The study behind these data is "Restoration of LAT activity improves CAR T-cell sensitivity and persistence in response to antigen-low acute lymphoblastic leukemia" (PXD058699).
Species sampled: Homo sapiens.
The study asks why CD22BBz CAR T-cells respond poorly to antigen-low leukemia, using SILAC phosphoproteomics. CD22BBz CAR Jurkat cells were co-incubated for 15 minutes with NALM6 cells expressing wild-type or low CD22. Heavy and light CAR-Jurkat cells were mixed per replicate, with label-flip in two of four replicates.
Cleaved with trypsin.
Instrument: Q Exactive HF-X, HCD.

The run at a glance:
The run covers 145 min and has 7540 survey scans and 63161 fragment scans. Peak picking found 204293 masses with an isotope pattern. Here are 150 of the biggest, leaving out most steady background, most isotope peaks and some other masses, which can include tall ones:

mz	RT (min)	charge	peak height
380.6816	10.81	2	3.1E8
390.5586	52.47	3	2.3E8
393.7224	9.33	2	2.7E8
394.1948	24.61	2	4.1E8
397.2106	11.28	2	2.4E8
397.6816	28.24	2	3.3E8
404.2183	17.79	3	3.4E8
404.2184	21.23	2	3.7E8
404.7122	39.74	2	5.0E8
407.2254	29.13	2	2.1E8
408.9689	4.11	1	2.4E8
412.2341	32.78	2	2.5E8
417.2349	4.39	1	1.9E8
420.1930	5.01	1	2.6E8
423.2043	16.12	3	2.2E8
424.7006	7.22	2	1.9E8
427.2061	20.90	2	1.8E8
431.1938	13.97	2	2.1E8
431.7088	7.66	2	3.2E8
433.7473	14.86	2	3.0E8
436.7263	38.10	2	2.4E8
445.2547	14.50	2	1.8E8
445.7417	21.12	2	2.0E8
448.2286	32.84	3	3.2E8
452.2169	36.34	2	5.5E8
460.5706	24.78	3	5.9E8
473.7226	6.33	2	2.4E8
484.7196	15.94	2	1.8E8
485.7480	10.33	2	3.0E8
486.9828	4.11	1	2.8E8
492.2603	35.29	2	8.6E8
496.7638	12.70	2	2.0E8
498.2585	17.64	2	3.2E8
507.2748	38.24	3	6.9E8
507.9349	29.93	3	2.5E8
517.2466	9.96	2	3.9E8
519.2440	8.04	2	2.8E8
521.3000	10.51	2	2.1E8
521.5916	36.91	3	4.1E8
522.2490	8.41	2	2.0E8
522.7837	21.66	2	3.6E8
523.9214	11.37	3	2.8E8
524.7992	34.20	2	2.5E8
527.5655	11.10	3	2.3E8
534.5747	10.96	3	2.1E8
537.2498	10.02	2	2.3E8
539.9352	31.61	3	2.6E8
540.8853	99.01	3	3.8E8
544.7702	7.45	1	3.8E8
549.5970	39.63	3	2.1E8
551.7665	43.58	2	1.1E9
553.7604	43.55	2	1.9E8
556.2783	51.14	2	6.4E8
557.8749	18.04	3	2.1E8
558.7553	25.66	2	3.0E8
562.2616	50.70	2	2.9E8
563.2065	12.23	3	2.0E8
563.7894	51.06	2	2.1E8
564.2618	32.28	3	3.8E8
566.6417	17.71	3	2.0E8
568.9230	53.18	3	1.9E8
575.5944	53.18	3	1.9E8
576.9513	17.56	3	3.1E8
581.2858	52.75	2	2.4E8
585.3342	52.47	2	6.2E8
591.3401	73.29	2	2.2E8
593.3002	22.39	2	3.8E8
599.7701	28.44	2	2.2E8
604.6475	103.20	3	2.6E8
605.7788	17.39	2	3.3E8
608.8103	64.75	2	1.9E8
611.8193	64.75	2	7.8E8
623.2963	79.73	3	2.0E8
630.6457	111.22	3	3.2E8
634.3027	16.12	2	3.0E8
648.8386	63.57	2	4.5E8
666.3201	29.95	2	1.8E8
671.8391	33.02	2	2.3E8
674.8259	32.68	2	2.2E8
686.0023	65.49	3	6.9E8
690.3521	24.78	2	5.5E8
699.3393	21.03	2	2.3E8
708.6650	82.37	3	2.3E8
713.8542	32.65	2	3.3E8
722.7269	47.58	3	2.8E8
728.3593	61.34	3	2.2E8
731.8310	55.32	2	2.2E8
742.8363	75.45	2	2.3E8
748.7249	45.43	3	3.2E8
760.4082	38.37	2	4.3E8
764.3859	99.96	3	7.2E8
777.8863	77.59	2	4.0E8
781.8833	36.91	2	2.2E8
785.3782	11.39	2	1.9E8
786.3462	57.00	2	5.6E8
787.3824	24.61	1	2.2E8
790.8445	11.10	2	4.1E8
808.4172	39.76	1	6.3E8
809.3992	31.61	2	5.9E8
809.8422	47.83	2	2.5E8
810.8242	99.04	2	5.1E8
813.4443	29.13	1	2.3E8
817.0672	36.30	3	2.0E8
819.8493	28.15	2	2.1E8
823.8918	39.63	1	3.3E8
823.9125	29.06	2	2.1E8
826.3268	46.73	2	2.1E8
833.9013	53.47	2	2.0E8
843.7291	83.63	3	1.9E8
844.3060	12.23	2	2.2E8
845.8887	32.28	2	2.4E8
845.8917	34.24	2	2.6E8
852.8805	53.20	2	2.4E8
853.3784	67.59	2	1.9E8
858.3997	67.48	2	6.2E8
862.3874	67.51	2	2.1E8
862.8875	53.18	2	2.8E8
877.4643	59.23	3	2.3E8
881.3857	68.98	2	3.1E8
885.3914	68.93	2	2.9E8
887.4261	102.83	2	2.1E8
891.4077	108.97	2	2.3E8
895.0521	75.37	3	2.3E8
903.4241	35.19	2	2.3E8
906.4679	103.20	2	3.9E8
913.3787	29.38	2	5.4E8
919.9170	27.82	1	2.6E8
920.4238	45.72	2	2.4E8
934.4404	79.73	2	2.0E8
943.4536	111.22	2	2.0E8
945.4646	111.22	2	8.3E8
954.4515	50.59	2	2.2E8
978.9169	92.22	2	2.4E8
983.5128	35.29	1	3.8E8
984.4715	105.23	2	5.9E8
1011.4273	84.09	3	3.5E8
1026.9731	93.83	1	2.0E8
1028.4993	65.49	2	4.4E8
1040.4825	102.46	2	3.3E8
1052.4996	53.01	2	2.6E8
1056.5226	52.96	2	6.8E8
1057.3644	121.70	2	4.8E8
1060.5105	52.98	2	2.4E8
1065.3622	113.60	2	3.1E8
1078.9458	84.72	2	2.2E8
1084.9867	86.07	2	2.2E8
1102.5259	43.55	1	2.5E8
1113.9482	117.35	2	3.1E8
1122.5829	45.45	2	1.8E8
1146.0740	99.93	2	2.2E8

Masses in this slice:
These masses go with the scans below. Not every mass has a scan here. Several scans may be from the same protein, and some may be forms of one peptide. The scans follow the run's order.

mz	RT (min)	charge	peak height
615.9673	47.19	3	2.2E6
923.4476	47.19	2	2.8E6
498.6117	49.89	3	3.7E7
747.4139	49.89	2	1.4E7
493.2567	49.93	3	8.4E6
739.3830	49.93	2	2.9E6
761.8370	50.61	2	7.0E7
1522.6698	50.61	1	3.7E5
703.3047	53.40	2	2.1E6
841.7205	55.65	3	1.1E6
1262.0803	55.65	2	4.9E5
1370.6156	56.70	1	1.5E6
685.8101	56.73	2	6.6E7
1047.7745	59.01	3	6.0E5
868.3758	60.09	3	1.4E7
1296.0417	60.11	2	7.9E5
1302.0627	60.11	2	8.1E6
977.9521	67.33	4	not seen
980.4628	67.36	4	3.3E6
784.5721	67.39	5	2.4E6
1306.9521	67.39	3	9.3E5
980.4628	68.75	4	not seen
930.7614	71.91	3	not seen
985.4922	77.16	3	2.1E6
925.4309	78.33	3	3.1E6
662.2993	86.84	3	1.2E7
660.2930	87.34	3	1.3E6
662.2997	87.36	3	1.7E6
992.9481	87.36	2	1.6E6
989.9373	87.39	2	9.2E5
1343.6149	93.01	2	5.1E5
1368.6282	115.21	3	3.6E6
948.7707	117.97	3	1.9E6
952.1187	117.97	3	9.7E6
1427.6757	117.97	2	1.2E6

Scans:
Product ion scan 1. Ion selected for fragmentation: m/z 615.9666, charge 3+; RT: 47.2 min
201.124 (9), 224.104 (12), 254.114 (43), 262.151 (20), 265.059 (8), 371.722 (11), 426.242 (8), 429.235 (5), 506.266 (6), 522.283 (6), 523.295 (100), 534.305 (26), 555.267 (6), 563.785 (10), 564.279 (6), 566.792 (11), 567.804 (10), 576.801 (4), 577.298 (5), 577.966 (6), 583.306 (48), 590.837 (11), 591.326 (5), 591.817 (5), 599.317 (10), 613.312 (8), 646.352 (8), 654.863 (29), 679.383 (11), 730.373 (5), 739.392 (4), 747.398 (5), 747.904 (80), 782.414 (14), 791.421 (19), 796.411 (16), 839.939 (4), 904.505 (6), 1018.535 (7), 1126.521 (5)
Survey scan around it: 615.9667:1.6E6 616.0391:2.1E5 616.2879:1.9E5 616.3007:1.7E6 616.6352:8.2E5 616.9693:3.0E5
Likeliest peptide: S(ph)PSWQR(+6)PNQGVPSTGR(+6), 0.95
Matched peaks:
254.114 b3-98
262.151 y5^2
265.059 b2
426.242 y4
506.266 y5-17
523.295 y5
563.785 b10-98^2
583.306 parent-98^3
590.837 y11^2
613.312 b11-98^2
646.352 y12-17^2
654.863 y12^2
679.383 y7
730.373 b6-98
739.392 y13-17^2
747.904 y13^2
782.414 y14-18^2
791.421 y14^2
839.939 y15^2
1018.535 y10

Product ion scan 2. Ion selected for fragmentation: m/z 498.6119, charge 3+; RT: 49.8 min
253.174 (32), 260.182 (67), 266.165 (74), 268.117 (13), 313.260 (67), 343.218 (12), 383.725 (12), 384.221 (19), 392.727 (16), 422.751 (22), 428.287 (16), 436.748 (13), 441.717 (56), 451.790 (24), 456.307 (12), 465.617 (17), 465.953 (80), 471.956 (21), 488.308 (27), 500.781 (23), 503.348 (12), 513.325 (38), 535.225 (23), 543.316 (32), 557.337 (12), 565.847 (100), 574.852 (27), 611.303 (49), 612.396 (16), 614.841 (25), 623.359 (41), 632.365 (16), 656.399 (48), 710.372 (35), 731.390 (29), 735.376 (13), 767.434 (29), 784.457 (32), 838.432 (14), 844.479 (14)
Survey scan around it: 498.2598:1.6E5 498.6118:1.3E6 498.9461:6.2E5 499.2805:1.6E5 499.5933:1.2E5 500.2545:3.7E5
Likeliest peptide: R(+6)PT(ph)LGVQLDDK(+4)R(+6), 0.99
Matched peaks:
260.182 b2
313.260 y2
343.218 b3-98
383.725 y6-18^2
384.221 y6-17^2
428.287 y3
456.307 b4-98
465.953 parent-98^3
513.325 b5-98
543.316 y4
611.303 b5
612.396 b6-98
656.399 y5
710.372 b6
767.434 y6-17
784.457 y6
838.432 b7

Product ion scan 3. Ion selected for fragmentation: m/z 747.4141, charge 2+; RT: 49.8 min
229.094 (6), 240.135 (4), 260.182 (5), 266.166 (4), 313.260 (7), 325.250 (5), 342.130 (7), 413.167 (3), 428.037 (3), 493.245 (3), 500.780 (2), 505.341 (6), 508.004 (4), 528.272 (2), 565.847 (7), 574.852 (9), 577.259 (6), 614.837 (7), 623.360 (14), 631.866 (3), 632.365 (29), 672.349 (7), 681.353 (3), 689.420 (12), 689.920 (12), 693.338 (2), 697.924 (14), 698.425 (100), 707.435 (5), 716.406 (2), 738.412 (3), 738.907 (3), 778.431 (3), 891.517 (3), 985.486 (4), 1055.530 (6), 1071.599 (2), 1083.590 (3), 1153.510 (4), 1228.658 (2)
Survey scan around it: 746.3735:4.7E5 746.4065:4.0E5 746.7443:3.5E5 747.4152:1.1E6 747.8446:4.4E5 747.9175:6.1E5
Likeliest peptide: R(+6)R(+6)PT(ph)LGVQLDDK(+4), 0.99
Matched peaks:
260.182 R(+6)P internal
266.166 y2
325.250 b2
500.780 b8^2
505.341 b4-98
565.847 b10-98^2
614.837 b10^2
623.360 b11-98^2
672.349 b11^2
698.425 parent-98^2
716.406 b5
738.412 parent-18^2
738.907 parent-17^2
778.431 y7
891.517 y8
1071.599 y10-98
1228.658 b10

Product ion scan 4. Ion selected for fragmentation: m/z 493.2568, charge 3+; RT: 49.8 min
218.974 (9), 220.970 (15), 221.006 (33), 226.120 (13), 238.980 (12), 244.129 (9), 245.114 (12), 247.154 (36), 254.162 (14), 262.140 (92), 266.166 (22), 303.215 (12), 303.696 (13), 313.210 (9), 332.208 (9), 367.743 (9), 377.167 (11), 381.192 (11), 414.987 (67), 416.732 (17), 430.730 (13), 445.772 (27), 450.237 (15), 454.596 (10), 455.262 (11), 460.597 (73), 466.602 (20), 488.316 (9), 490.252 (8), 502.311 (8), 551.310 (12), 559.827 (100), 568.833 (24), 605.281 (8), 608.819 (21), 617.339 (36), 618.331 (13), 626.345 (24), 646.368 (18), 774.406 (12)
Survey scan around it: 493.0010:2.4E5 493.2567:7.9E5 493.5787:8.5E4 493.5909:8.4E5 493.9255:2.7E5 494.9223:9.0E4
Likeliest peptide: RRPT(ph)LGVQLDDK, 0.99
Matched peaks:
244.129 y2-18
245.114 y2-17
247.154 b4-98^2
254.162 RP internal
262.140 y2
303.696 b5-98^2
313.210 b2
332.208 b6-98^2
377.167 y3
381.192 b6^2
430.730 b7^2
445.772 b8-98^2
460.597 parent-98^3
490.252 y4
502.311 b9-98^2
551.310 b9^2
559.827 b10-98^2
608.819 b10^2
617.339 b11-98^2
774.406 y7

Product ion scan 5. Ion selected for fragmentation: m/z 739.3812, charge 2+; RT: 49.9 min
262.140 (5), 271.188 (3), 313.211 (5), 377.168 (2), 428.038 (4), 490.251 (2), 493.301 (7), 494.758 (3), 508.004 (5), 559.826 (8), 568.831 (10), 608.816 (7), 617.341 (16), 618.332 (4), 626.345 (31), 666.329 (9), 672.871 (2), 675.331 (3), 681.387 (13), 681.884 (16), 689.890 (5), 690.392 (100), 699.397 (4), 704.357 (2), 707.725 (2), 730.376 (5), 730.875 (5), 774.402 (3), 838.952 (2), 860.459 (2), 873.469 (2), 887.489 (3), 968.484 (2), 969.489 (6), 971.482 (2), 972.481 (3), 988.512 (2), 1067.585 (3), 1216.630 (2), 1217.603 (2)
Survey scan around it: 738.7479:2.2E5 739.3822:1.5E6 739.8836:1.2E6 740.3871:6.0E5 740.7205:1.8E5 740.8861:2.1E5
Same neutral mass as scan 4, at another charge and at about the same time. Shared peaks include that scan's b2, b10^2, y2, y3, y4 and y7.
Likeliest peptide: RRPT(ph)LGVQLDDK, 0.99
Matched peaks:
262.140 y2
313.211 b2
377.168 y3
490.251 y4
493.301 b4-98
494.758 b8^2
559.826 b10-98^2
608.816 b10^2
617.341 b11-98^2
666.329 b11^2
690.392 parent-98^2
704.357 b5
730.376 parent-18^2
730.875 parent-17^2
774.402 y7
860.459 b7
887.489 y8
971.482 b8-17
988.512 b8
1067.585 y10-98
1216.630 b10

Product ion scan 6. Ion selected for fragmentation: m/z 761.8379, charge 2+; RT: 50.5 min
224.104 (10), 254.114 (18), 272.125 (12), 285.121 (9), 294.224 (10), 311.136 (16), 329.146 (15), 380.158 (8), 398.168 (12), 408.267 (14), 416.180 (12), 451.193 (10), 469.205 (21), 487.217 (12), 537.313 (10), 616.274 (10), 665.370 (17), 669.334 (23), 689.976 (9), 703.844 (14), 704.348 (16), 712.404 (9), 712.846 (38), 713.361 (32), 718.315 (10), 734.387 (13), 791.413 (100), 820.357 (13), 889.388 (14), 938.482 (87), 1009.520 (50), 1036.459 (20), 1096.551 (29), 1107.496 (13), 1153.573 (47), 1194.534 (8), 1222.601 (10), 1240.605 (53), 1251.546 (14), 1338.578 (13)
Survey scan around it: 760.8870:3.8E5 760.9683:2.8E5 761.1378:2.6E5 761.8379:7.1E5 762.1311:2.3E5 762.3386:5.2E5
Likeliest peptide: SPSGSAFGS(ph)QENLR(+6), 0.99
Matched peaks:
254.114 b3-18
272.125 b3
294.224 y2
311.136 b4-18
329.146 b4
398.168 b5-18
408.267 y3
416.180 b5
469.205 b6-18
487.217 b6
537.313 y4
616.274 b7-18
665.370 y5
669.334 y13-98^2
712.846 parent-98^2
718.315 y13^2
734.387 y6-98
791.413 y7-98
889.388 y7
938.482 y8-98
1009.520 y9-98
1036.459 y8
1096.551 y10-98
1107.496 y9
1153.573 y11-98
1194.534 y10
1240.605 y12-98
1251.546 y11
1338.578 y12

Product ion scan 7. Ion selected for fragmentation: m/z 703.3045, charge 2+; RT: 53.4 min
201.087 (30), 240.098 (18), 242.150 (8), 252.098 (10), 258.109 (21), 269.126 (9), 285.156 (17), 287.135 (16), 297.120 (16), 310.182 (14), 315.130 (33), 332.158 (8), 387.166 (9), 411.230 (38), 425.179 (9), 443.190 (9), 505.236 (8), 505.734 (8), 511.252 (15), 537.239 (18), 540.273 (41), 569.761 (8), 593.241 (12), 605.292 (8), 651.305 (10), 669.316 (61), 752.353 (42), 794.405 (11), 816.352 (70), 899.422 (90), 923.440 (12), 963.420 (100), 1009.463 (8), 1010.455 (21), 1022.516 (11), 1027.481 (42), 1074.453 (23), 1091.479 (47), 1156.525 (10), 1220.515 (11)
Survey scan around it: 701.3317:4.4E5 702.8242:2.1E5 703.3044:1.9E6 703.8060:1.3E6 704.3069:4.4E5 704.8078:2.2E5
Likeliest peptide: GGAEQFM(ox)EETER(+6), 0.99
Matched peaks:
201.087 AE internal
240.098 EQ-18 internal
258.109 EQ internal
287.135 a4
297.120 b4-18
310.182 y2
315.130 b4
411.230 y3
425.179 b5-18
443.190 b5
537.239 y8-18^2
540.273 y4
651.305 y5-18
669.316 y5
752.353 y6-64
816.352 y6
899.422 y7-64
963.420 y7
1027.481 y8-64
1074.453 y8-17
1091.479 y8
1156.525 y9-64
1220.515 y9

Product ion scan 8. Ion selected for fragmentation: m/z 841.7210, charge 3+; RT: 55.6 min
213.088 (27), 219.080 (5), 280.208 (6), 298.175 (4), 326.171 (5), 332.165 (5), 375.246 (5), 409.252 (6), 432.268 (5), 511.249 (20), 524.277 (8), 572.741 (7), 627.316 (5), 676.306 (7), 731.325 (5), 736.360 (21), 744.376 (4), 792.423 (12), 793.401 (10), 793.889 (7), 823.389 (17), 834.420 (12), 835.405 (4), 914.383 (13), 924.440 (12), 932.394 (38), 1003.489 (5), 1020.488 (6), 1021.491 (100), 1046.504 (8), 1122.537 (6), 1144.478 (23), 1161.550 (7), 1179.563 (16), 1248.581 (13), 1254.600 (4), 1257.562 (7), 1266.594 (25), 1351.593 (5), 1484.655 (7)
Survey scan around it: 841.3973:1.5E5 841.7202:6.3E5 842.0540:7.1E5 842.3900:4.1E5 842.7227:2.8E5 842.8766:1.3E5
Likeliest peptide: SR(+6)S(ph)LSNSNPDISGTPTSPDDEVR(+6), 0.65; SR(+6)SLS(ph)NSNPDISGTPTSPDDEVR(+6), 0.20; S(ph)R(+6)SLSNSNPDISGTPTSPDDEVR(+6), 0.10
Too few site-determining ions to place the modification firmly.
Matched peaks (top candidate):
213.088 PD internal
280.208 y2
326.171 PDI internal
409.252 y3
432.268 b4-98
511.249 y9^2
524.277 y4
572.741 b10^2
731.325 b6
736.360 y6
823.389 y7
834.420 b8-98
914.383 b8-18
924.440 y8
932.394 b8
1003.489 y9-18
1021.491 y9
1046.504 b10-98
1122.537 y10
1144.478 b10
1161.550 y11-18
1179.563 y11
1248.581 y12-18
1257.562 b11
1266.594 y12
1484.655 b14-18

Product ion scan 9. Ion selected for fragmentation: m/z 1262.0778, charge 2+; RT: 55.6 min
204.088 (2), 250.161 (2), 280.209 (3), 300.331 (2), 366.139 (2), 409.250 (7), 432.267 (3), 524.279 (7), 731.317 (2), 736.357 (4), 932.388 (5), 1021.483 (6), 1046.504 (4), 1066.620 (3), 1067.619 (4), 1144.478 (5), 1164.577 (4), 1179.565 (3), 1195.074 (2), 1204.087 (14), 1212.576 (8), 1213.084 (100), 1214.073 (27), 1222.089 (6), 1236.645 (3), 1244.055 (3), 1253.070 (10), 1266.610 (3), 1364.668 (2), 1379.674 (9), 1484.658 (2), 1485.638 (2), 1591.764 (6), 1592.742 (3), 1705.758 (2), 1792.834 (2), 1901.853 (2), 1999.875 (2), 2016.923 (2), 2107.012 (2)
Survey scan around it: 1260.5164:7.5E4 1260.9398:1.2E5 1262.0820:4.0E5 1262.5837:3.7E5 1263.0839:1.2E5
Likeliest peptide: SR(+6)S(ph)LSNSNPDISGTPTSPDDEVR(+6), 0.80; S(ph)R(+6)SLSNSNPDISGTPTSPDDEVR(+6), 0.10; SR(+6)SLS(ph)NSNPDISGTPTSPDDEVR(+6), 0.10
Too few site-determining ions to place the modification firmly.
Matched peaks (top candidate):
250.161 b2
280.209 y2
409.250 y3
432.267 b4-98
524.279 y4
731.317 b6
736.357 y6
932.388 b8
1021.483 y9
1046.504 b10-98
1144.478 b10
1179.565 y11
1213.084 parent-98^2
1253.070 parent-18^2
1266.610 y12
1379.674 y13
1484.658 b14-18
1485.638 b14-17
1591.764 y15
1792.834 y17
1999.875 b19
2016.923 b20-98
2107.012 y20

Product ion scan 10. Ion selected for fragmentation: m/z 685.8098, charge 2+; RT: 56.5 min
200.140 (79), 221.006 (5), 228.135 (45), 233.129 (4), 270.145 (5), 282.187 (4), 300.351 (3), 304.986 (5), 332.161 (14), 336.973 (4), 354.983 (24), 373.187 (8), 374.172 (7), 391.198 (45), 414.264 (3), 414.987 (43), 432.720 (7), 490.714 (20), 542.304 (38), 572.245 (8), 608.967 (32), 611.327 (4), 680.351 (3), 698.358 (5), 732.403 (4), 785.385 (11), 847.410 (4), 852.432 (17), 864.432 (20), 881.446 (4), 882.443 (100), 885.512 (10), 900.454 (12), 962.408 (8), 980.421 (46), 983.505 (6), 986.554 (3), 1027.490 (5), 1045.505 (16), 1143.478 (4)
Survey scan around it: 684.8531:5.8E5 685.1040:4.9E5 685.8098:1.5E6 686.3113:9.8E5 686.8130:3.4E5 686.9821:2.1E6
Likeliest peptide: NLYPSSS(ph)PYTR(+6), 0.85; NLYPSS(ph)SPYTR(+6), 0.10
Too few site-determining ions to place the modification firmly.
Matched peaks (top candidate):
200.140 a2
228.135 b2
282.187 y2
373.187 b3-18
374.172 b3-17
391.198 b3
490.714 y8^2
542.304 y4
572.245 y9^2
611.327 y5-98
698.358 y6-98
785.385 y7-98
882.443 y8-98
962.408 y8-18
980.421 y8
1045.505 y9-98
1143.478 y9

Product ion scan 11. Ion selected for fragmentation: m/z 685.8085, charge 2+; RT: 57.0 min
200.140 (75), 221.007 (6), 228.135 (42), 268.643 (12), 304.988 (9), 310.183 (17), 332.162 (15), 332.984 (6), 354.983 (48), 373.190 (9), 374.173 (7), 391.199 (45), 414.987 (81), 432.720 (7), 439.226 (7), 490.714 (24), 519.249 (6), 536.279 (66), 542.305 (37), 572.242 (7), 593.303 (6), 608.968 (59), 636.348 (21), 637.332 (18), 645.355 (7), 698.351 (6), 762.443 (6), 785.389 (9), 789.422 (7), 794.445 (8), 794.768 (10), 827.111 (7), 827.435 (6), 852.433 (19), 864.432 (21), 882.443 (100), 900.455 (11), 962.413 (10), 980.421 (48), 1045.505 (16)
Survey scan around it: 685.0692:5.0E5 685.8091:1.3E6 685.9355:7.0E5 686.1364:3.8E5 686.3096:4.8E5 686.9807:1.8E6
The same precursor as scan 10 and at about the same time. Recurring here: that scan's b2, b3, y4, y8, y8^2 and y9^2.
Likeliest peptide: NLYPSSS(ph)PYTR(+6), 0.75; NLYPSS(ph)SPYTR(+6), 0.20
Too few site-determining ions to place the modification firmly.
Matched peaks (top candidate):
200.140 a2
228.135 b2
373.190 b3-18
374.173 b3-17
391.199 b3
490.714 y8^2
542.305 y4
572.242 y9^2
785.389 y7-98
882.443 y8-98
962.413 y8-18
980.421 y8
1045.505 y9-98

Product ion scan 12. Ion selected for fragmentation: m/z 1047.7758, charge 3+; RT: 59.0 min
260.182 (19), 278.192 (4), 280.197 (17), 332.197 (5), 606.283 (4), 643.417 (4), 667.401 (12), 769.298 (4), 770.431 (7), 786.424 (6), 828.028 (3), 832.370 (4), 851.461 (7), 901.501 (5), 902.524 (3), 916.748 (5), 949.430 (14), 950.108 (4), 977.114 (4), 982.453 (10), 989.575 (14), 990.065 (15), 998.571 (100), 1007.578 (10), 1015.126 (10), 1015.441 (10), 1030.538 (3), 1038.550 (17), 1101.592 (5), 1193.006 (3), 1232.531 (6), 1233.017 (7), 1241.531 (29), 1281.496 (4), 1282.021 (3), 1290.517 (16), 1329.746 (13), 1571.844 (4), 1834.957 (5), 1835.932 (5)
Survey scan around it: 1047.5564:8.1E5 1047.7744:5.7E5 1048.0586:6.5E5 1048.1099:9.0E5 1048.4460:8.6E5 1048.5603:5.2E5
Likeliest peptide: ALFK(+4)PPEDSQDDES(ph)DS(ph)DAEEEQTTK(+4)R(+6), 0.25; ALFK(+4)PPEDS(ph)QDDES(ph)DSDAEEEQTTK(+4)R(+6), 0.20; ALFK(+4)PPEDS(ph)QDDESDS(ph)DAEEEQTTK(+4)R(+6), 0.20
Too few site-determining ions to place the modification firmly.
Matched peaks (top candidate):
332.197 b3
643.417 y5
770.431 b7-17
901.501 y7
1015.126 parent-98^3
1030.538 y8
1101.592 y9
1290.517 y22-98^2

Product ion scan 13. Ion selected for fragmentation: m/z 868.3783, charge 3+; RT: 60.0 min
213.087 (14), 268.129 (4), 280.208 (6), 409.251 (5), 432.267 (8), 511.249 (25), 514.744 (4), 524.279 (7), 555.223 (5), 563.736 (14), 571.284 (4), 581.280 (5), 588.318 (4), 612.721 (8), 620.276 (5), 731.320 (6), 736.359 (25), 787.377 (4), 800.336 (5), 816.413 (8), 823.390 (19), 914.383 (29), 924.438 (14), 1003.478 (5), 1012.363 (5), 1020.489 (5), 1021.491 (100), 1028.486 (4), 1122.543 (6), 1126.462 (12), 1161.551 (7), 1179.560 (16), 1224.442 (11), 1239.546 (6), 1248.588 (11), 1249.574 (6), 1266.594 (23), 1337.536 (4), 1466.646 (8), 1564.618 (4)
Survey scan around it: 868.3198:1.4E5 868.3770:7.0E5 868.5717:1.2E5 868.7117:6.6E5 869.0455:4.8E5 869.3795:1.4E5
Likeliest peptide: SR(+6)S(ph)LSNS(ph)NPDISGTPTSPDDEVR(+6), 0.55; S(ph)R(+6)SLSNS(ph)NPDISGTPTSPDDEVR(+6), 0.15; SR(+6)SLS(ph)NS(ph)NPDISGTPTSPDDEVR(+6), 0.15; SR(+6)S(ph)LS(ph)NSNPDISGTPTSPDDEVR(+6), 0.10
Too few site-determining ions to place the modification firmly.
Matched peaks (top candidate):
213.087 PD internal
280.208 y2
409.251 y3
432.267 b4-98
511.249 y9^2
524.279 y4
563.736 b10-98^2
581.280 y11-18^2
612.721 b10^2
620.276 b11-98^2
731.320 b6
736.359 y6
787.377 y15-18^2
800.336 b7-98
823.390 y7
914.383 b8-98
924.438 y8
1003.478 y9-18
1012.363 b8
1021.491 y9
1122.543 y10
1126.462 b10-98
1161.551 y11-18
1179.560 y11
1224.442 b10
1239.546 b11-98
1248.588 y12-18
1249.574 y12-17
1266.594 y12
1337.536 b11
1564.618 b14-18

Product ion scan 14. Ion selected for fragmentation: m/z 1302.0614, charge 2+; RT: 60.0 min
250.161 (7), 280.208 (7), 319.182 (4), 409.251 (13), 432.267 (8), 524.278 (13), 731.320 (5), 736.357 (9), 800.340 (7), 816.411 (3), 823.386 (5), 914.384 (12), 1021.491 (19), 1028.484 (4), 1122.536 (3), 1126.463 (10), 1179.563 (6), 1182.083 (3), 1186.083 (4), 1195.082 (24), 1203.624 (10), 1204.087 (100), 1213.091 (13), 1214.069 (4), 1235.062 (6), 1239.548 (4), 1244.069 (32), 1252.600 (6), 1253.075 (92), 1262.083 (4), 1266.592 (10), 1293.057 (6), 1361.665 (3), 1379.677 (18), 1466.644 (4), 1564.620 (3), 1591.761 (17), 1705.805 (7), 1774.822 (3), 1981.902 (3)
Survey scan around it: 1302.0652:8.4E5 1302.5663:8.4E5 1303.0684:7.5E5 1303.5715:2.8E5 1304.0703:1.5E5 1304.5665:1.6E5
Likeliest peptide: SR(+6)S(ph)LSNS(ph)NPDISGTPTSPDDEVR(+6), 0.80; S(ph)R(+6)SLSNS(ph)NPDISGTPTSPDDEVR(+6), 0.10
Too few site-determining ions to place the modification firmly.
Matched peaks (top candidate):
250.161 b2
280.208 y2
319.182 b3-98
409.251 y3
432.267 b4-98
524.278 y4
731.320 b6
736.357 y6
800.340 b7-98
823.386 y7
914.384 b8-98
1021.491 y9
1122.536 y10
1126.463 b10-98
1179.563 y11
1239.548 b11-98
1253.075 parent-98^2
1266.592 y12
1293.057 parent-18^2
1361.665 y13-18
1379.677 y13
1564.620 b14-18
1591.761 y15
1705.805 y16
1774.822 y17-98

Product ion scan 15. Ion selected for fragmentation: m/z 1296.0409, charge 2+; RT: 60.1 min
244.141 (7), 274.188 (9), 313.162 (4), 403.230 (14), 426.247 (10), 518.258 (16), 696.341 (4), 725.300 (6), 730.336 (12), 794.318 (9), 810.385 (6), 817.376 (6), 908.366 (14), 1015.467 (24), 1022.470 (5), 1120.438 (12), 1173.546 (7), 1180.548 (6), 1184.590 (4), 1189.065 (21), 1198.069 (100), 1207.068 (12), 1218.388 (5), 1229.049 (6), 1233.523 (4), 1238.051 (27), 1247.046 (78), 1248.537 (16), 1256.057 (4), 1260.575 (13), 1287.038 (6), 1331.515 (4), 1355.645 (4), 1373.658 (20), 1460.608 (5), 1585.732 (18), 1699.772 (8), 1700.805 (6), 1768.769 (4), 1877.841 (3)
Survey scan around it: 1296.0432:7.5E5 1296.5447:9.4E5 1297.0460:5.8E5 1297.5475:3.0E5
Likeliest peptide: SRS(ph)LSNS(ph)NPDISGTPTSPDDEVR, 0.75; SRS(ph)LS(ph)NSNPDISGTPTSPDDEVR, 0.10
Too few site-determining ions to place the modification firmly.
Matched peaks (top candidate):
244.141 b2
274.188 y2
313.162 b3-98
403.230 y3
426.247 b4-98
518.258 y4
725.300 b6
730.336 y6
794.318 b7-98
817.376 y7
908.366 b8-98
1015.467 y9
1120.438 b10-98
1173.546 y11
1233.523 b11-98
1247.046 parent-98^2
1260.575 y12
1287.038 parent-18^2
1331.515 b11
1355.645 y13-18
1373.658 y13
1585.732 y15
1699.772 y16

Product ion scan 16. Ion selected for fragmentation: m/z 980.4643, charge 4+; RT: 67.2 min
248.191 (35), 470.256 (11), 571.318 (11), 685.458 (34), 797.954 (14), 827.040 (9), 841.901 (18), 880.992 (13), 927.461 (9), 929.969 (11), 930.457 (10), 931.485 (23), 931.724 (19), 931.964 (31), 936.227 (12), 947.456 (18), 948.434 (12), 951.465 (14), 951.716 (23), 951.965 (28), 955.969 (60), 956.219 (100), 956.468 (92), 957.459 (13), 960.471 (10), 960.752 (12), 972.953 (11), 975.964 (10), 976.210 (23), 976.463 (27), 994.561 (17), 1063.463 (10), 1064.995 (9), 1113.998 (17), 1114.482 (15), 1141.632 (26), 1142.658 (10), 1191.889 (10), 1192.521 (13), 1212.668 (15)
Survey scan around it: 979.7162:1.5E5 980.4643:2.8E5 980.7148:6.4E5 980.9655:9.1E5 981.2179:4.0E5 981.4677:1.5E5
Likeliest peptide: SPQNSHSHSTPSSSVR(+6)PNS(ph)PS(ph)PTALAFGDHPIVQPK(+4), 0.80
Matched peaks:
248.191 y2
571.318 y10^2
685.458 y6
797.954 y15^2
841.901 b16^2
880.992 y17-98^2
929.969 y17^2
947.456 b18^2
955.969 parent-98^4
956.219 parent-98^4 iso1
956.468 parent-98^4 iso2
975.964 parent-18^4
976.210 parent-17^4
976.463 parent-17^4 iso1
994.561 y9
1063.463 b10
1113.998 b21-98^2
1141.632 y10
1212.668 y11

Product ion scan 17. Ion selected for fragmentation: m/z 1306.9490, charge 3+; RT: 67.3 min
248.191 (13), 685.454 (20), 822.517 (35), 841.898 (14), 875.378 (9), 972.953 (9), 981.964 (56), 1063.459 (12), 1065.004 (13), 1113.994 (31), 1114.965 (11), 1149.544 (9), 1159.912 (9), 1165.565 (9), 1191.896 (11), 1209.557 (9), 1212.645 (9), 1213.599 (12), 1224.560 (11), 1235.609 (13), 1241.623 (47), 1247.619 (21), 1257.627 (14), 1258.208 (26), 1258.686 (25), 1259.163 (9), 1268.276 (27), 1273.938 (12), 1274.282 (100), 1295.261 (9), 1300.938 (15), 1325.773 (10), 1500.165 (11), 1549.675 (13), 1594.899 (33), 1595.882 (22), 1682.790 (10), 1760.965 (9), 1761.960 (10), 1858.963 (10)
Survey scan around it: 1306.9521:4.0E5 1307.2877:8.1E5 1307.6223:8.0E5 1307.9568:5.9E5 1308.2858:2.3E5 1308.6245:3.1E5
Likeliest peptide: SPQNSHSHSTPSSSVR(+6)PNS(ph)PS(ph)PTALAFGDHPIVQPK(+4), 0.90
Matched peaks:
248.191 y2
685.454 y6
822.517 y7
841.898 b16^2
875.378 b8
981.964 b19-98^2
1063.459 b10
1113.994 b21-98^2
1212.645 y11
1274.282 parent-98^3
1300.938 parent-18^3
1325.773 y12
1500.165 b29-98^2
1594.899 y15
1682.790 b16
1760.965 y17-98
1761.960 y17-98 iso1
1858.963 y17

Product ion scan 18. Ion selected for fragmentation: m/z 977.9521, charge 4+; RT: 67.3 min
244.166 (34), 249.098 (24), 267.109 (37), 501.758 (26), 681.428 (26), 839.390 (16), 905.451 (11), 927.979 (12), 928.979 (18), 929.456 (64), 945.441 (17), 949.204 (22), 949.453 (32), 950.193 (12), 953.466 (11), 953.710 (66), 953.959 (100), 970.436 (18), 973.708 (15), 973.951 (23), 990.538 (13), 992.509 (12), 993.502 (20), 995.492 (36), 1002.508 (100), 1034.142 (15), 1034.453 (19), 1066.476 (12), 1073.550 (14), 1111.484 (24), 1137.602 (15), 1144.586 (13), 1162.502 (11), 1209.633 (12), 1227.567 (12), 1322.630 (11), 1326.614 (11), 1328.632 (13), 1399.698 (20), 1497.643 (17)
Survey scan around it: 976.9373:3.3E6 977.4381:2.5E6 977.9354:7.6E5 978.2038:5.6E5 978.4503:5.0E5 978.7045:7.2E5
Likeliest peptide: unidentified

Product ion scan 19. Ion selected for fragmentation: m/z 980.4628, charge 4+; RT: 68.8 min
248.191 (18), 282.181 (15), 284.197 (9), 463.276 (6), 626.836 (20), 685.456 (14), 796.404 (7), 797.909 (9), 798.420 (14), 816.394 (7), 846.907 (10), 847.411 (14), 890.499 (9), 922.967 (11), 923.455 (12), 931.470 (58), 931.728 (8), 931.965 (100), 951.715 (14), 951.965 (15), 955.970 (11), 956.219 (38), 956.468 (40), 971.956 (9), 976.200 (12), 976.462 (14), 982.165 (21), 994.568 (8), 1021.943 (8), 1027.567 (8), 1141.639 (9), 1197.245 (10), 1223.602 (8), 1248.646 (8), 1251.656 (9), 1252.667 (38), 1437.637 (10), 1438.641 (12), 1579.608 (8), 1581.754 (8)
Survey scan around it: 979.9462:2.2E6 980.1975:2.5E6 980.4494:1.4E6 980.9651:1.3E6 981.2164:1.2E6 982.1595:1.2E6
Likeliest peptide: no reliable match

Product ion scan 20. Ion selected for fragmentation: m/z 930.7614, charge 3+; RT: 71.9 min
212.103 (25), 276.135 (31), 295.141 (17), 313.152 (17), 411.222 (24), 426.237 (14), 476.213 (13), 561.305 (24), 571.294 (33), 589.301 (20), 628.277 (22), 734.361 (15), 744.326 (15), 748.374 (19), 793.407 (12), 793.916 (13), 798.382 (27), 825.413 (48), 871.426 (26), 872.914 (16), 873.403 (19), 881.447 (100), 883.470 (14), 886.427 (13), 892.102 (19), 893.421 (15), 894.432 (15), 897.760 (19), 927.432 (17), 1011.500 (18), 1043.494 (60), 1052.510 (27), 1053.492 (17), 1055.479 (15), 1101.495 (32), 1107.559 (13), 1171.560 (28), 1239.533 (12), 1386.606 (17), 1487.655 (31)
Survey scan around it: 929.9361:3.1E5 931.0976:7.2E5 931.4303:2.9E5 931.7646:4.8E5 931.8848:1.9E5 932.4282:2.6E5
Likeliest peptide: LPNTYPNSSS(ph)PGPGGLGGSVHYATM(ox)AR(+6), 0.55; LPNTYPNSS(ph)SPGPGGLGGSVHYATM(ox)AR(+6), 0.15; LPNTYPNS(ph)SSPGPGGLGGSVHYATM(ox)AR(+6), 0.15
Too few site-determining ions to place the modification firmly.
Matched peaks (top candidate):
212.103 GPG internal
295.141 PNT-18 internal
313.152 PNT internal
426.237 b4
476.213 PNTY internal
561.305 a5
571.294 y5
589.301 b5
734.361 y6
748.374 y15^2
825.413 y17^2
871.426 y7
1043.494 b10-98
1052.510 y22-98^2
1101.495 y22^2
1107.559 y11-64
1171.560 y11

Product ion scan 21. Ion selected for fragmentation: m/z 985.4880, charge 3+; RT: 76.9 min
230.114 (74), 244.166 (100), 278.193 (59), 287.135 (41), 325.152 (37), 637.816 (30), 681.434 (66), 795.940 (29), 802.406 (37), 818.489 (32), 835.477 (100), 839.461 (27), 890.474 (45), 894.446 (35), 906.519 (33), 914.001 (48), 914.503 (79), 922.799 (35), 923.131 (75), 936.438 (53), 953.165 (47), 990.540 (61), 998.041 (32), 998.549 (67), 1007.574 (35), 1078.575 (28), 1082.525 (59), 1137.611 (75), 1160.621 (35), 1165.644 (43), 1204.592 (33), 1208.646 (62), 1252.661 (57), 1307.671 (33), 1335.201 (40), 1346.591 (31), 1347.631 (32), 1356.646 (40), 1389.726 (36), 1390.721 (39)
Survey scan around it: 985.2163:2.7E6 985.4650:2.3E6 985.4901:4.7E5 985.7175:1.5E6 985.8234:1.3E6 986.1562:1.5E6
Likeliest peptide: STPSSSVRPNS(ph)PSPTALAFGDHPIVQPK, 0.70; STPSSSVRPNSPS(ph)PTALAFGDHPIVQPK, 0.05
Too few site-determining ions to place the modification firmly.
Matched peaks (top candidate):
244.166 y2
681.434 y6
795.940 y15^2
802.406 b8
818.489 y7
839.461 y16^2
922.799 y26^3
923.131 y26^3 iso1
990.540 y9
1082.525 b11-98
1137.611 y10
1208.646 y11
1346.591 b13-18
1347.631 b26-17^2

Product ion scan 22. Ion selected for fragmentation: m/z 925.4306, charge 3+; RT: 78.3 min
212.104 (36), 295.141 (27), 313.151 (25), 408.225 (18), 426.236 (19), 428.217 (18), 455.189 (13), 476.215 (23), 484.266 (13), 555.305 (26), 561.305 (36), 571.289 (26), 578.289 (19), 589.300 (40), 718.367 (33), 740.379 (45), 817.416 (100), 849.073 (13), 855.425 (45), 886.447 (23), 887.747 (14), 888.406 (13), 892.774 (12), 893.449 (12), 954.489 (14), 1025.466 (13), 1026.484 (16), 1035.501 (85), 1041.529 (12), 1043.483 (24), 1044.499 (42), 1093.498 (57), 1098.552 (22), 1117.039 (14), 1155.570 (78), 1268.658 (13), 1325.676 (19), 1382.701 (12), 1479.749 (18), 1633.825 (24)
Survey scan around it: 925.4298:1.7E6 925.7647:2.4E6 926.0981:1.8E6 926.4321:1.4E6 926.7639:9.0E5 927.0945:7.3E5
Likeliest peptide: LPNTYPNSSS(ph)PGPGGLGGSVHYATMAR(+6), 0.55; LPNTYPNS(ph)SSPGPGGLGGSVHYATMAR(+6), 0.25; LPNTYPNSS(ph)SPGPGGLGGSVHYATMAR(+6), 0.15
Too few site-determining ions to place the modification firmly.
Matched peaks (top candidate):
212.104 PN internal
295.141 PNT-18 internal
313.151 PNT internal
408.225 b4-18
426.236 b4
428.217 y7^2
476.215 PNTY internal
484.266 y4
555.305 y5
561.305 a5
571.289 b5-18
578.289 y11^2
589.300 b5
718.367 y6
740.379 y15^2
817.416 y17^2
855.425 y7
892.774 parent-98^3
954.489 y8
1041.529 y9
1043.483 b10-98
1044.499 y22-98^2
1093.498 y22^2
1098.552 y10
1155.570 y11
1268.658 y12
1325.676 y13
1382.701 y14
1479.749 y15
1633.825 y17

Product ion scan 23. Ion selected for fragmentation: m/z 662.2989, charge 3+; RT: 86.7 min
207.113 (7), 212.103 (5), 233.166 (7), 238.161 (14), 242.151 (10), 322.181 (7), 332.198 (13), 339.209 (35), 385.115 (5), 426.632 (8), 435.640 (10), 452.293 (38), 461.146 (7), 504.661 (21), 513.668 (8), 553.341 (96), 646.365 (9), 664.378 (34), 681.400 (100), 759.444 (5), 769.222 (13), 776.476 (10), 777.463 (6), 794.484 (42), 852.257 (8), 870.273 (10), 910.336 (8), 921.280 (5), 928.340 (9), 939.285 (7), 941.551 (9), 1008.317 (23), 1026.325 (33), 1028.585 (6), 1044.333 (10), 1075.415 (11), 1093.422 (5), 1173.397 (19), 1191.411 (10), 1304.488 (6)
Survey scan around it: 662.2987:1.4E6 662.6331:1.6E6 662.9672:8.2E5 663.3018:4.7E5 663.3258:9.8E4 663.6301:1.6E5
Likeliest peptide: M(ox)S(ph)SHTETSSFLQTLTGR(+6), 0.45; M(ox)SS(ph)HTETSSFLQTLTGR(+6), 0.40; M(ox)SSHT(ph)ETSSFLQTLTGR(+6), 0.15
Too few site-determining ions to place the modification firmly.
Matched peaks (top candidate):
238.161 y2
242.151 LQ internal
322.181 y3-17
332.198 y6-18^2
339.209 y3
385.115 b6^2
426.632 b7-18^2
435.640 b7^2
452.293 y4
513.668 b9-18^2
553.341 y5
664.378 y6-17
681.400 y6
769.222 b6
776.476 y7-18
777.463 y7-17
794.484 y7
852.257 b7-18
870.273 b7
939.285 b8-18
941.551 y8
1026.325 b9-18
1028.585 y9
1044.333 b9
1093.422 b10-98
1173.397 b10-18
1191.411 b10
1304.488 b11

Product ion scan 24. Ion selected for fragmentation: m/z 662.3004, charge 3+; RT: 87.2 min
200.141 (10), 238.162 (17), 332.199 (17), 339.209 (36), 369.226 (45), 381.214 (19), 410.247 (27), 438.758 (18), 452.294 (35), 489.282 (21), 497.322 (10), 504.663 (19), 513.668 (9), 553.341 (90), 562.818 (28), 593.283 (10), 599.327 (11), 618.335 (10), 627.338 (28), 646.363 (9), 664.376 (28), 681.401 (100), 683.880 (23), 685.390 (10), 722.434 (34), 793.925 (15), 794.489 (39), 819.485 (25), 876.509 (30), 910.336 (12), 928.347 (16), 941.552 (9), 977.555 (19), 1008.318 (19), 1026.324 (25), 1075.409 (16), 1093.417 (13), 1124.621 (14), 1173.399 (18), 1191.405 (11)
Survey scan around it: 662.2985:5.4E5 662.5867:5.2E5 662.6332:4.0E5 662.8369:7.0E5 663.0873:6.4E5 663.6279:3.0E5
Likeliest peptide: M(ox)S(ph)SHTETSSFLQTLTGR(+6), 0.30; M(ox)SS(ph)HTETSSFLQTLTGR(+6), 0.25; M(ox)SSHT(ph)ETSSFLQTLTGR(+6), 0.15; M(ox)SSHTET(ph)SSFLQTLTGR(+6), 0.10
Too few site-determining ions to place the modification firmly.
Matched peaks (top candidate):
238.162 y2
332.199 y6-18^2
339.209 y3
452.294 y4
513.668 b9-18^2
553.341 y5
664.376 y6-17
681.401 y6
794.489 y7
941.552 y8
1026.324 b9-18
1173.399 b10-18
1191.405 b10

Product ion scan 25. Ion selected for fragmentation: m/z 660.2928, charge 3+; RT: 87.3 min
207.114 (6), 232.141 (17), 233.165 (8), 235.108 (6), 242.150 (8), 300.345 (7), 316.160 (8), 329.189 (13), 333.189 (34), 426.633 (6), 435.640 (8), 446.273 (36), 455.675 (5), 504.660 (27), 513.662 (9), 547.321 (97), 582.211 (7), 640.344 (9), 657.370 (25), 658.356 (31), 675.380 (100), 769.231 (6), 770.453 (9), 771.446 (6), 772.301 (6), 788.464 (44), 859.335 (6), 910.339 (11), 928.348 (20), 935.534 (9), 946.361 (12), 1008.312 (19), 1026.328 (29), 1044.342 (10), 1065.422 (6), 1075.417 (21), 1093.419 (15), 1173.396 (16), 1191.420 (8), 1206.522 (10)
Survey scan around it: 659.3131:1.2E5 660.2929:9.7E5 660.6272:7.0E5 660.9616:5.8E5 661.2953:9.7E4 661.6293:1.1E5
Likeliest peptide: M(ox)S(ph)SHTETSSFLQTLTGR, 0.40; M(ox)SS(ph)HTETSSFLQTLTGR, 0.40; M(ox)SSHT(ph)ETSSFLQTLTGR, 0.15
Too few site-determining ions to place the modification firmly.
Matched peaks (top candidate):
207.114 SF-28 internal
232.141 y2
235.108 SF internal
242.150 LQ internal
316.160 y3-17
329.189 y6-18^2
333.189 y3
426.633 b7-18^2
435.640 b7^2
446.273 y4
513.662 b9-18^2
547.321 y5
657.370 y6-18
658.356 y6-17
675.380 y6
769.231 b6
770.453 y7-18
772.301 b7-98
788.464 y7
859.335 b8-98
935.534 y8
946.361 b9-98
1026.328 b9-18
1044.342 b9
1093.419 b10-98
1173.396 b10-18
1206.522 b11-98

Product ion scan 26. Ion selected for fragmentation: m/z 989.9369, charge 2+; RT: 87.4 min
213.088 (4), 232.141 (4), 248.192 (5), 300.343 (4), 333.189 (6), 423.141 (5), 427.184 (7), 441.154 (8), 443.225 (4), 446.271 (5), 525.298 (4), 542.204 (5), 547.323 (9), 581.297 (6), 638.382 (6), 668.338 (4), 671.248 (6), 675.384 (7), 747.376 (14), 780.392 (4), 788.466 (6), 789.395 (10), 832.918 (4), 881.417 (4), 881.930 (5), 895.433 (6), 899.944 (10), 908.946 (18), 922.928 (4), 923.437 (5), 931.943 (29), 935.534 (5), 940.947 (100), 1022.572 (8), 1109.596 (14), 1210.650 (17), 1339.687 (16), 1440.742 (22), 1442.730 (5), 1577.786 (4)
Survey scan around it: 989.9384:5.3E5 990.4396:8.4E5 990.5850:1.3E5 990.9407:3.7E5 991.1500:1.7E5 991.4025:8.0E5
Likeliest peptide: M(ox)S(ph)SHTETSSFLQTLTGR, 0.90; M(ox)SS(ph)HTETSSFLQTLTGR, 0.05
Too few site-determining ions to place the modification firmly.
Matched peaks (top candidate):
232.141 y2
333.189 y3
441.154 b4-98
446.271 y4
542.204 b5-98
547.323 y5
671.248 b6-98
675.384 y6
780.392 y14-18^2
788.466 y7
789.395 y14^2
832.918 y15^2
935.534 y8
940.947 parent-98^2
1022.572 y9
1109.596 y10
1210.650 y11
1339.687 y12
1440.742 y13
1577.786 y14

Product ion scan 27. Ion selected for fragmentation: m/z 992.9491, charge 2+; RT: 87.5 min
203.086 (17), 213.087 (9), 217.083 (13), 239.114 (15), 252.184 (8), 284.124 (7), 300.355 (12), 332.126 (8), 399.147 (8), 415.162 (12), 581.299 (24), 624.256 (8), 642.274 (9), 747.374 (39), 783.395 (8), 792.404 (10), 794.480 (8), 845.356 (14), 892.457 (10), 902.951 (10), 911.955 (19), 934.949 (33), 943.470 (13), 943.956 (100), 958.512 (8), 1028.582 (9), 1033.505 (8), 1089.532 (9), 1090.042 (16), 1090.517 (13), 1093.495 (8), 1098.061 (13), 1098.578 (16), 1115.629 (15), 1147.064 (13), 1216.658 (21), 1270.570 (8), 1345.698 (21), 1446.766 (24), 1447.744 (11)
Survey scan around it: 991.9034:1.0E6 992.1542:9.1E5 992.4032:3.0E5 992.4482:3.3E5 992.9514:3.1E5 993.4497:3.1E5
Likeliest peptide: M(ox)S(ph)SHTETSSFLQTLTGR(+6), 0.45; M(ox)SS(ph)HTETSSFLQTLTGR(+6), 0.45
Too few site-determining ions to place the modification firmly.
Matched peaks (top candidate):
783.395 y14-18^2
792.404 y14^2
794.480 y7
943.956 parent-98^2
1028.582 y9
1098.578 y10-17
1115.629 y10
1216.658 y11
1345.698 y12
1446.766 y13

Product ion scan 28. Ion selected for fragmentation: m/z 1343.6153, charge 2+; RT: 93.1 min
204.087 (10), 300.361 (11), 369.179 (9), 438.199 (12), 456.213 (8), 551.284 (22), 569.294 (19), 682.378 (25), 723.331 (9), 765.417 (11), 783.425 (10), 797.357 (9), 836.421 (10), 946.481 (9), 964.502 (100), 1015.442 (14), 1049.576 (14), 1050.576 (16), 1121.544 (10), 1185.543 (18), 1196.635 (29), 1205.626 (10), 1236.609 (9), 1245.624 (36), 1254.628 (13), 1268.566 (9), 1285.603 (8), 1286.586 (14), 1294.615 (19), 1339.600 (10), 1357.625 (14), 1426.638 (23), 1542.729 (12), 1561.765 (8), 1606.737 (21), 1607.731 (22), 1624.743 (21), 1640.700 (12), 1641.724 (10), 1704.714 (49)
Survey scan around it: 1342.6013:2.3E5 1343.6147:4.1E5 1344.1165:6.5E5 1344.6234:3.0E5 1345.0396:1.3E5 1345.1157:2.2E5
Likeliest peptide: SNSSGNLHM(ox)AGLTAS(ph)PTPPSSSIITY, 0.90
Matched peaks:
369.179 PPSS internal
456.213 PPSSS internal
569.294 PPSSSI internal
797.357 b8
946.481 y9-18
964.502 y9
1015.442 b10
1121.544 b12-64
1185.543 b12
1268.566 b13-18
1286.586 b13
1294.615 parent-98^2
1339.600 b14-18
1357.625 b14
1426.638 b15-98
1624.743 b17-98
1704.714 b17-18

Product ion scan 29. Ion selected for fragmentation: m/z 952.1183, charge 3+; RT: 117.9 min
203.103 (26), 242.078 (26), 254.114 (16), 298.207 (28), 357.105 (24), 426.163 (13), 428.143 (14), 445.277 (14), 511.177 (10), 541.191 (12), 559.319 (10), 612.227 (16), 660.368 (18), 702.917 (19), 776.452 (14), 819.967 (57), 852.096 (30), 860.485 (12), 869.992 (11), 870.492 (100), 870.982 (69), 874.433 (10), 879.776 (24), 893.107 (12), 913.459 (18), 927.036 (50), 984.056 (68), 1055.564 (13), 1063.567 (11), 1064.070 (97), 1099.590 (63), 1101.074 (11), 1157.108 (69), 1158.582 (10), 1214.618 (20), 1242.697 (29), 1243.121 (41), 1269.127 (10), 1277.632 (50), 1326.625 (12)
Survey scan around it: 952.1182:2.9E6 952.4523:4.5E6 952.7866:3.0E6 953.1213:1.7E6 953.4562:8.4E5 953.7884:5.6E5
Likeliest peptide: TTS(ph)GDDAC(cam)NLTSFR(+6)PATLTVTNFFK(+4), 0.98
Matched peaks:
203.103 b2
298.207 y2
445.277 y3
559.319 y4
660.368 y5
702.917 y12^2
776.452 y13^2
819.967 y14^2
860.485 y7
870.492 y15^2
927.036 y16^2
984.056 y17^2
1055.564 y18-17^2
1064.070 y18^2
1099.590 y19^2
1157.108 y20^2
1214.618 y21^2
1242.697 y11
1243.121 y22^2
1277.632 y23-98^2
1326.625 y23^2

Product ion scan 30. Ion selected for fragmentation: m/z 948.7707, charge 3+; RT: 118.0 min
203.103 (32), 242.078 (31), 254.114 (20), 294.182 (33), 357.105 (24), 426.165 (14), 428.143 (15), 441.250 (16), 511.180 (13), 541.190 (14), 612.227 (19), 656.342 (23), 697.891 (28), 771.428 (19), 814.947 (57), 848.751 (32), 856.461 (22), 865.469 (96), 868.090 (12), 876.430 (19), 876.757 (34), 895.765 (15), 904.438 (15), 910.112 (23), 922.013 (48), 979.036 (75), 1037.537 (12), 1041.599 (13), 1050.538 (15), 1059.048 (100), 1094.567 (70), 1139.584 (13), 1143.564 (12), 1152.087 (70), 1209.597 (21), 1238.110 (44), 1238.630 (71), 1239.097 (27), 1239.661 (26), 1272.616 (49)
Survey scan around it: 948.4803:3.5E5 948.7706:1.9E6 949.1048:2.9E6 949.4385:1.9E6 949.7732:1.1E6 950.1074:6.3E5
Compared with scan 29, the neutral mass is about 10.04 Da lighter. Recurring here: that scan's b2. Moved by the same mass, divided by the ion's charge: that scan's y12^2 to 697.891, y13^2 to 771.428, y14^2 to 814.947, y15^2 to 865.469, y16^2 to 922.013.
Likeliest peptide: TTS(ph)GDDAC(cam)NLTSFRPATLTVTNFFK, 0.98
Matched peaks:
203.103 b2
294.182 y2
441.250 y3
656.342 y5
697.891 y12^2
771.428 y13^2
814.947 y14^2
856.461 y7
865.469 y15^2
922.013 y16^2
979.036 y17^2
1050.538 y18-17^2
1059.048 y18^2
1094.567 y19^2
1143.564 y20-17^2
1152.087 y20^2
1209.597 y21^2
1238.110 y22^2
1272.616 y23-98^2

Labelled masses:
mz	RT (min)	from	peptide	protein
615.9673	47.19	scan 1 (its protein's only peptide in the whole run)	S(ph)PSWQR(+6)PNQGVPSTGR(+6)	PDLIM5 (rests on one peptide)
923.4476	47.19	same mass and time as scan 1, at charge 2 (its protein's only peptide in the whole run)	S(ph)PSWQR(+6)PNQGVPSTGR(+6)	PDLIM5 (rests on one peptide)
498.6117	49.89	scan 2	R(+6)PT(ph)LGVQLDDK(+4)R(+6)	THOC5
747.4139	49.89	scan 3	R(+6)R(+6)PT(ph)LGVQLDDK(+4)	THOC5
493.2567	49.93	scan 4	RRPT(ph)LGVQLDDK	THOC5
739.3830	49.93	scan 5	RRPT(ph)LGVQLDDK	THOC5
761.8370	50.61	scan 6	SPSGSAFGS(ph)QENLR(+6)	DOCK7
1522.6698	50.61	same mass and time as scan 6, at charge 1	SPSGSAFGS(ph)QENLR(+6)	DOCK7
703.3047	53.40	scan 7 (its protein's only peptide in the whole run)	GGAEQFM(ox)EETER(+6)	CCT7 (rests on one peptide)
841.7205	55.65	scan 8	SR(+6)S(ph)LSNSNPDISGTPTSPDDEVR(+6) (site uncertain)	DOCK7
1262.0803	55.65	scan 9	SR(+6)S(ph)LSNSNPDISGTPTSPDDEVR(+6) (site uncertain)	DOCK7
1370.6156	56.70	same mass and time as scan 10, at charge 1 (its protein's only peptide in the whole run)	NLYPSSS(ph)PYTR(+6) (site uncertain)	SUGT1 (rests on one peptide)
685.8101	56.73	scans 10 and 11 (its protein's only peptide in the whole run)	NLYPSSS(ph)PYTR(+6) (site uncertain)	SUGT1 (rests on one peptide)
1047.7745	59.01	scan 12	ALFK(+4)PPEDSQDDES(ph)DS(ph)DAEEEQTTK(+4)R(+6) (only a guess)	THOC5, if the peptide is right
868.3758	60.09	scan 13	SR(+6)S(ph)LSNS(ph)NPDISGTPTSPDDEVR(+6) (site uncertain)	DOCK7
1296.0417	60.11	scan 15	SRS(ph)LSNS(ph)NPDISGTPTSPDDEVR (site uncertain)	DOCK7
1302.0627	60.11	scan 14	SR(+6)S(ph)LSNS(ph)NPDISGTPTSPDDEVR(+6) (site uncertain)	DOCK7
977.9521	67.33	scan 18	unassigned	-
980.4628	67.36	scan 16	SPQNSHSHSTPSSSVR(+6)PNS(ph)PS(ph)PTALAFGDHPIVQPK(+4) (uncertain)	TLK1, if the peptide is right
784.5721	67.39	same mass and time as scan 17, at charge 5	SPQNSHSHSTPSSSVR(+6)PNS(ph)PS(ph)PTALAFGDHPIVQPK(+4)	TLK1
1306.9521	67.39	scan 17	SPQNSHSHSTPSSSVR(+6)PNS(ph)PS(ph)PTALAFGDHPIVQPK(+4)	TLK1
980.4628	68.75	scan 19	unassigned	-
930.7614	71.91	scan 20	LPNTYPNSSS(ph)PGPGGLGGSVHYATM(ox)AR(+6) (site uncertain)	DOCK7
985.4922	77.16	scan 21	STPSSSVRPNS(ph)PSPTALAFGDHPIVQPK (uncertain)	TLK1, if the peptide is right
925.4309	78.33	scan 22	LPNTYPNSSS(ph)PGPGGLGGSVHYATMAR(+6) (site uncertain)	DOCK7
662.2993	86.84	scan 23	M(ox)S(ph)SHTETSSFLQTLTGR(+6) (site uncertain)	DOCK7
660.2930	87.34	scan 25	M(ox)S(ph)SHTETSSFLQTLTGR (site uncertain)	DOCK7
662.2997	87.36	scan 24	M(ox)S(ph)SHTETSSFLQTLTGR(+6) (only a guess)	DOCK7, if the peptide is right
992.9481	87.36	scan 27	M(ox)S(ph)SHTETSSFLQTLTGR(+6) (site uncertain)	DOCK7
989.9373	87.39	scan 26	M(ox)S(ph)SHTETSSFLQTLTGR (site uncertain)	DOCK7
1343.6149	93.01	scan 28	SNSSGNLHM(ox)AGLTAS(ph)PTPPSSSIITY	TLK1
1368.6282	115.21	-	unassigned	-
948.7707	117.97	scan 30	TTS(ph)GDDAC(cam)NLTSFRPATLTVTNFFK	DOCK7
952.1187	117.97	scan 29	TTS(ph)GDDAC(cam)NLTSFR(+6)PATLTVTNFFK(+4)	DOCK7
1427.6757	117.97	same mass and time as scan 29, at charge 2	TTS(ph)GDDAC(cam)NLTSFR(+6)PATLTVTNFFK(+4)	DOCK7

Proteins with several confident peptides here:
- Scans 2, 3, 4 and 5: 2 peptides of THO complex subunit 5 (THOC5, Q13769). These scans cover residues 325-337 of its 683 residues. Scan 12 may belong here too.
- Scans 6, 8, 9, 13, 14, 15, 20, 22, 23, 25, 26, 27, 29 and 30: 5 peptides of Dedicator of cytokinesis protein 7 (DOCK7, Q96N67). These scans cover residues 450-474, 855-881, 894-916, 962-978 and 1430-1443 of its 2140 residues. Scan 24 may belong here too.
- Scans 17 and 28: 2 peptides of Serine/threonine-protein kinase tousled-like 1 (TLK1, Q9UKI8). These scans cover residues 170-205 and 741-766 of its 766 residues. Scans 16 and 21 may belong here too.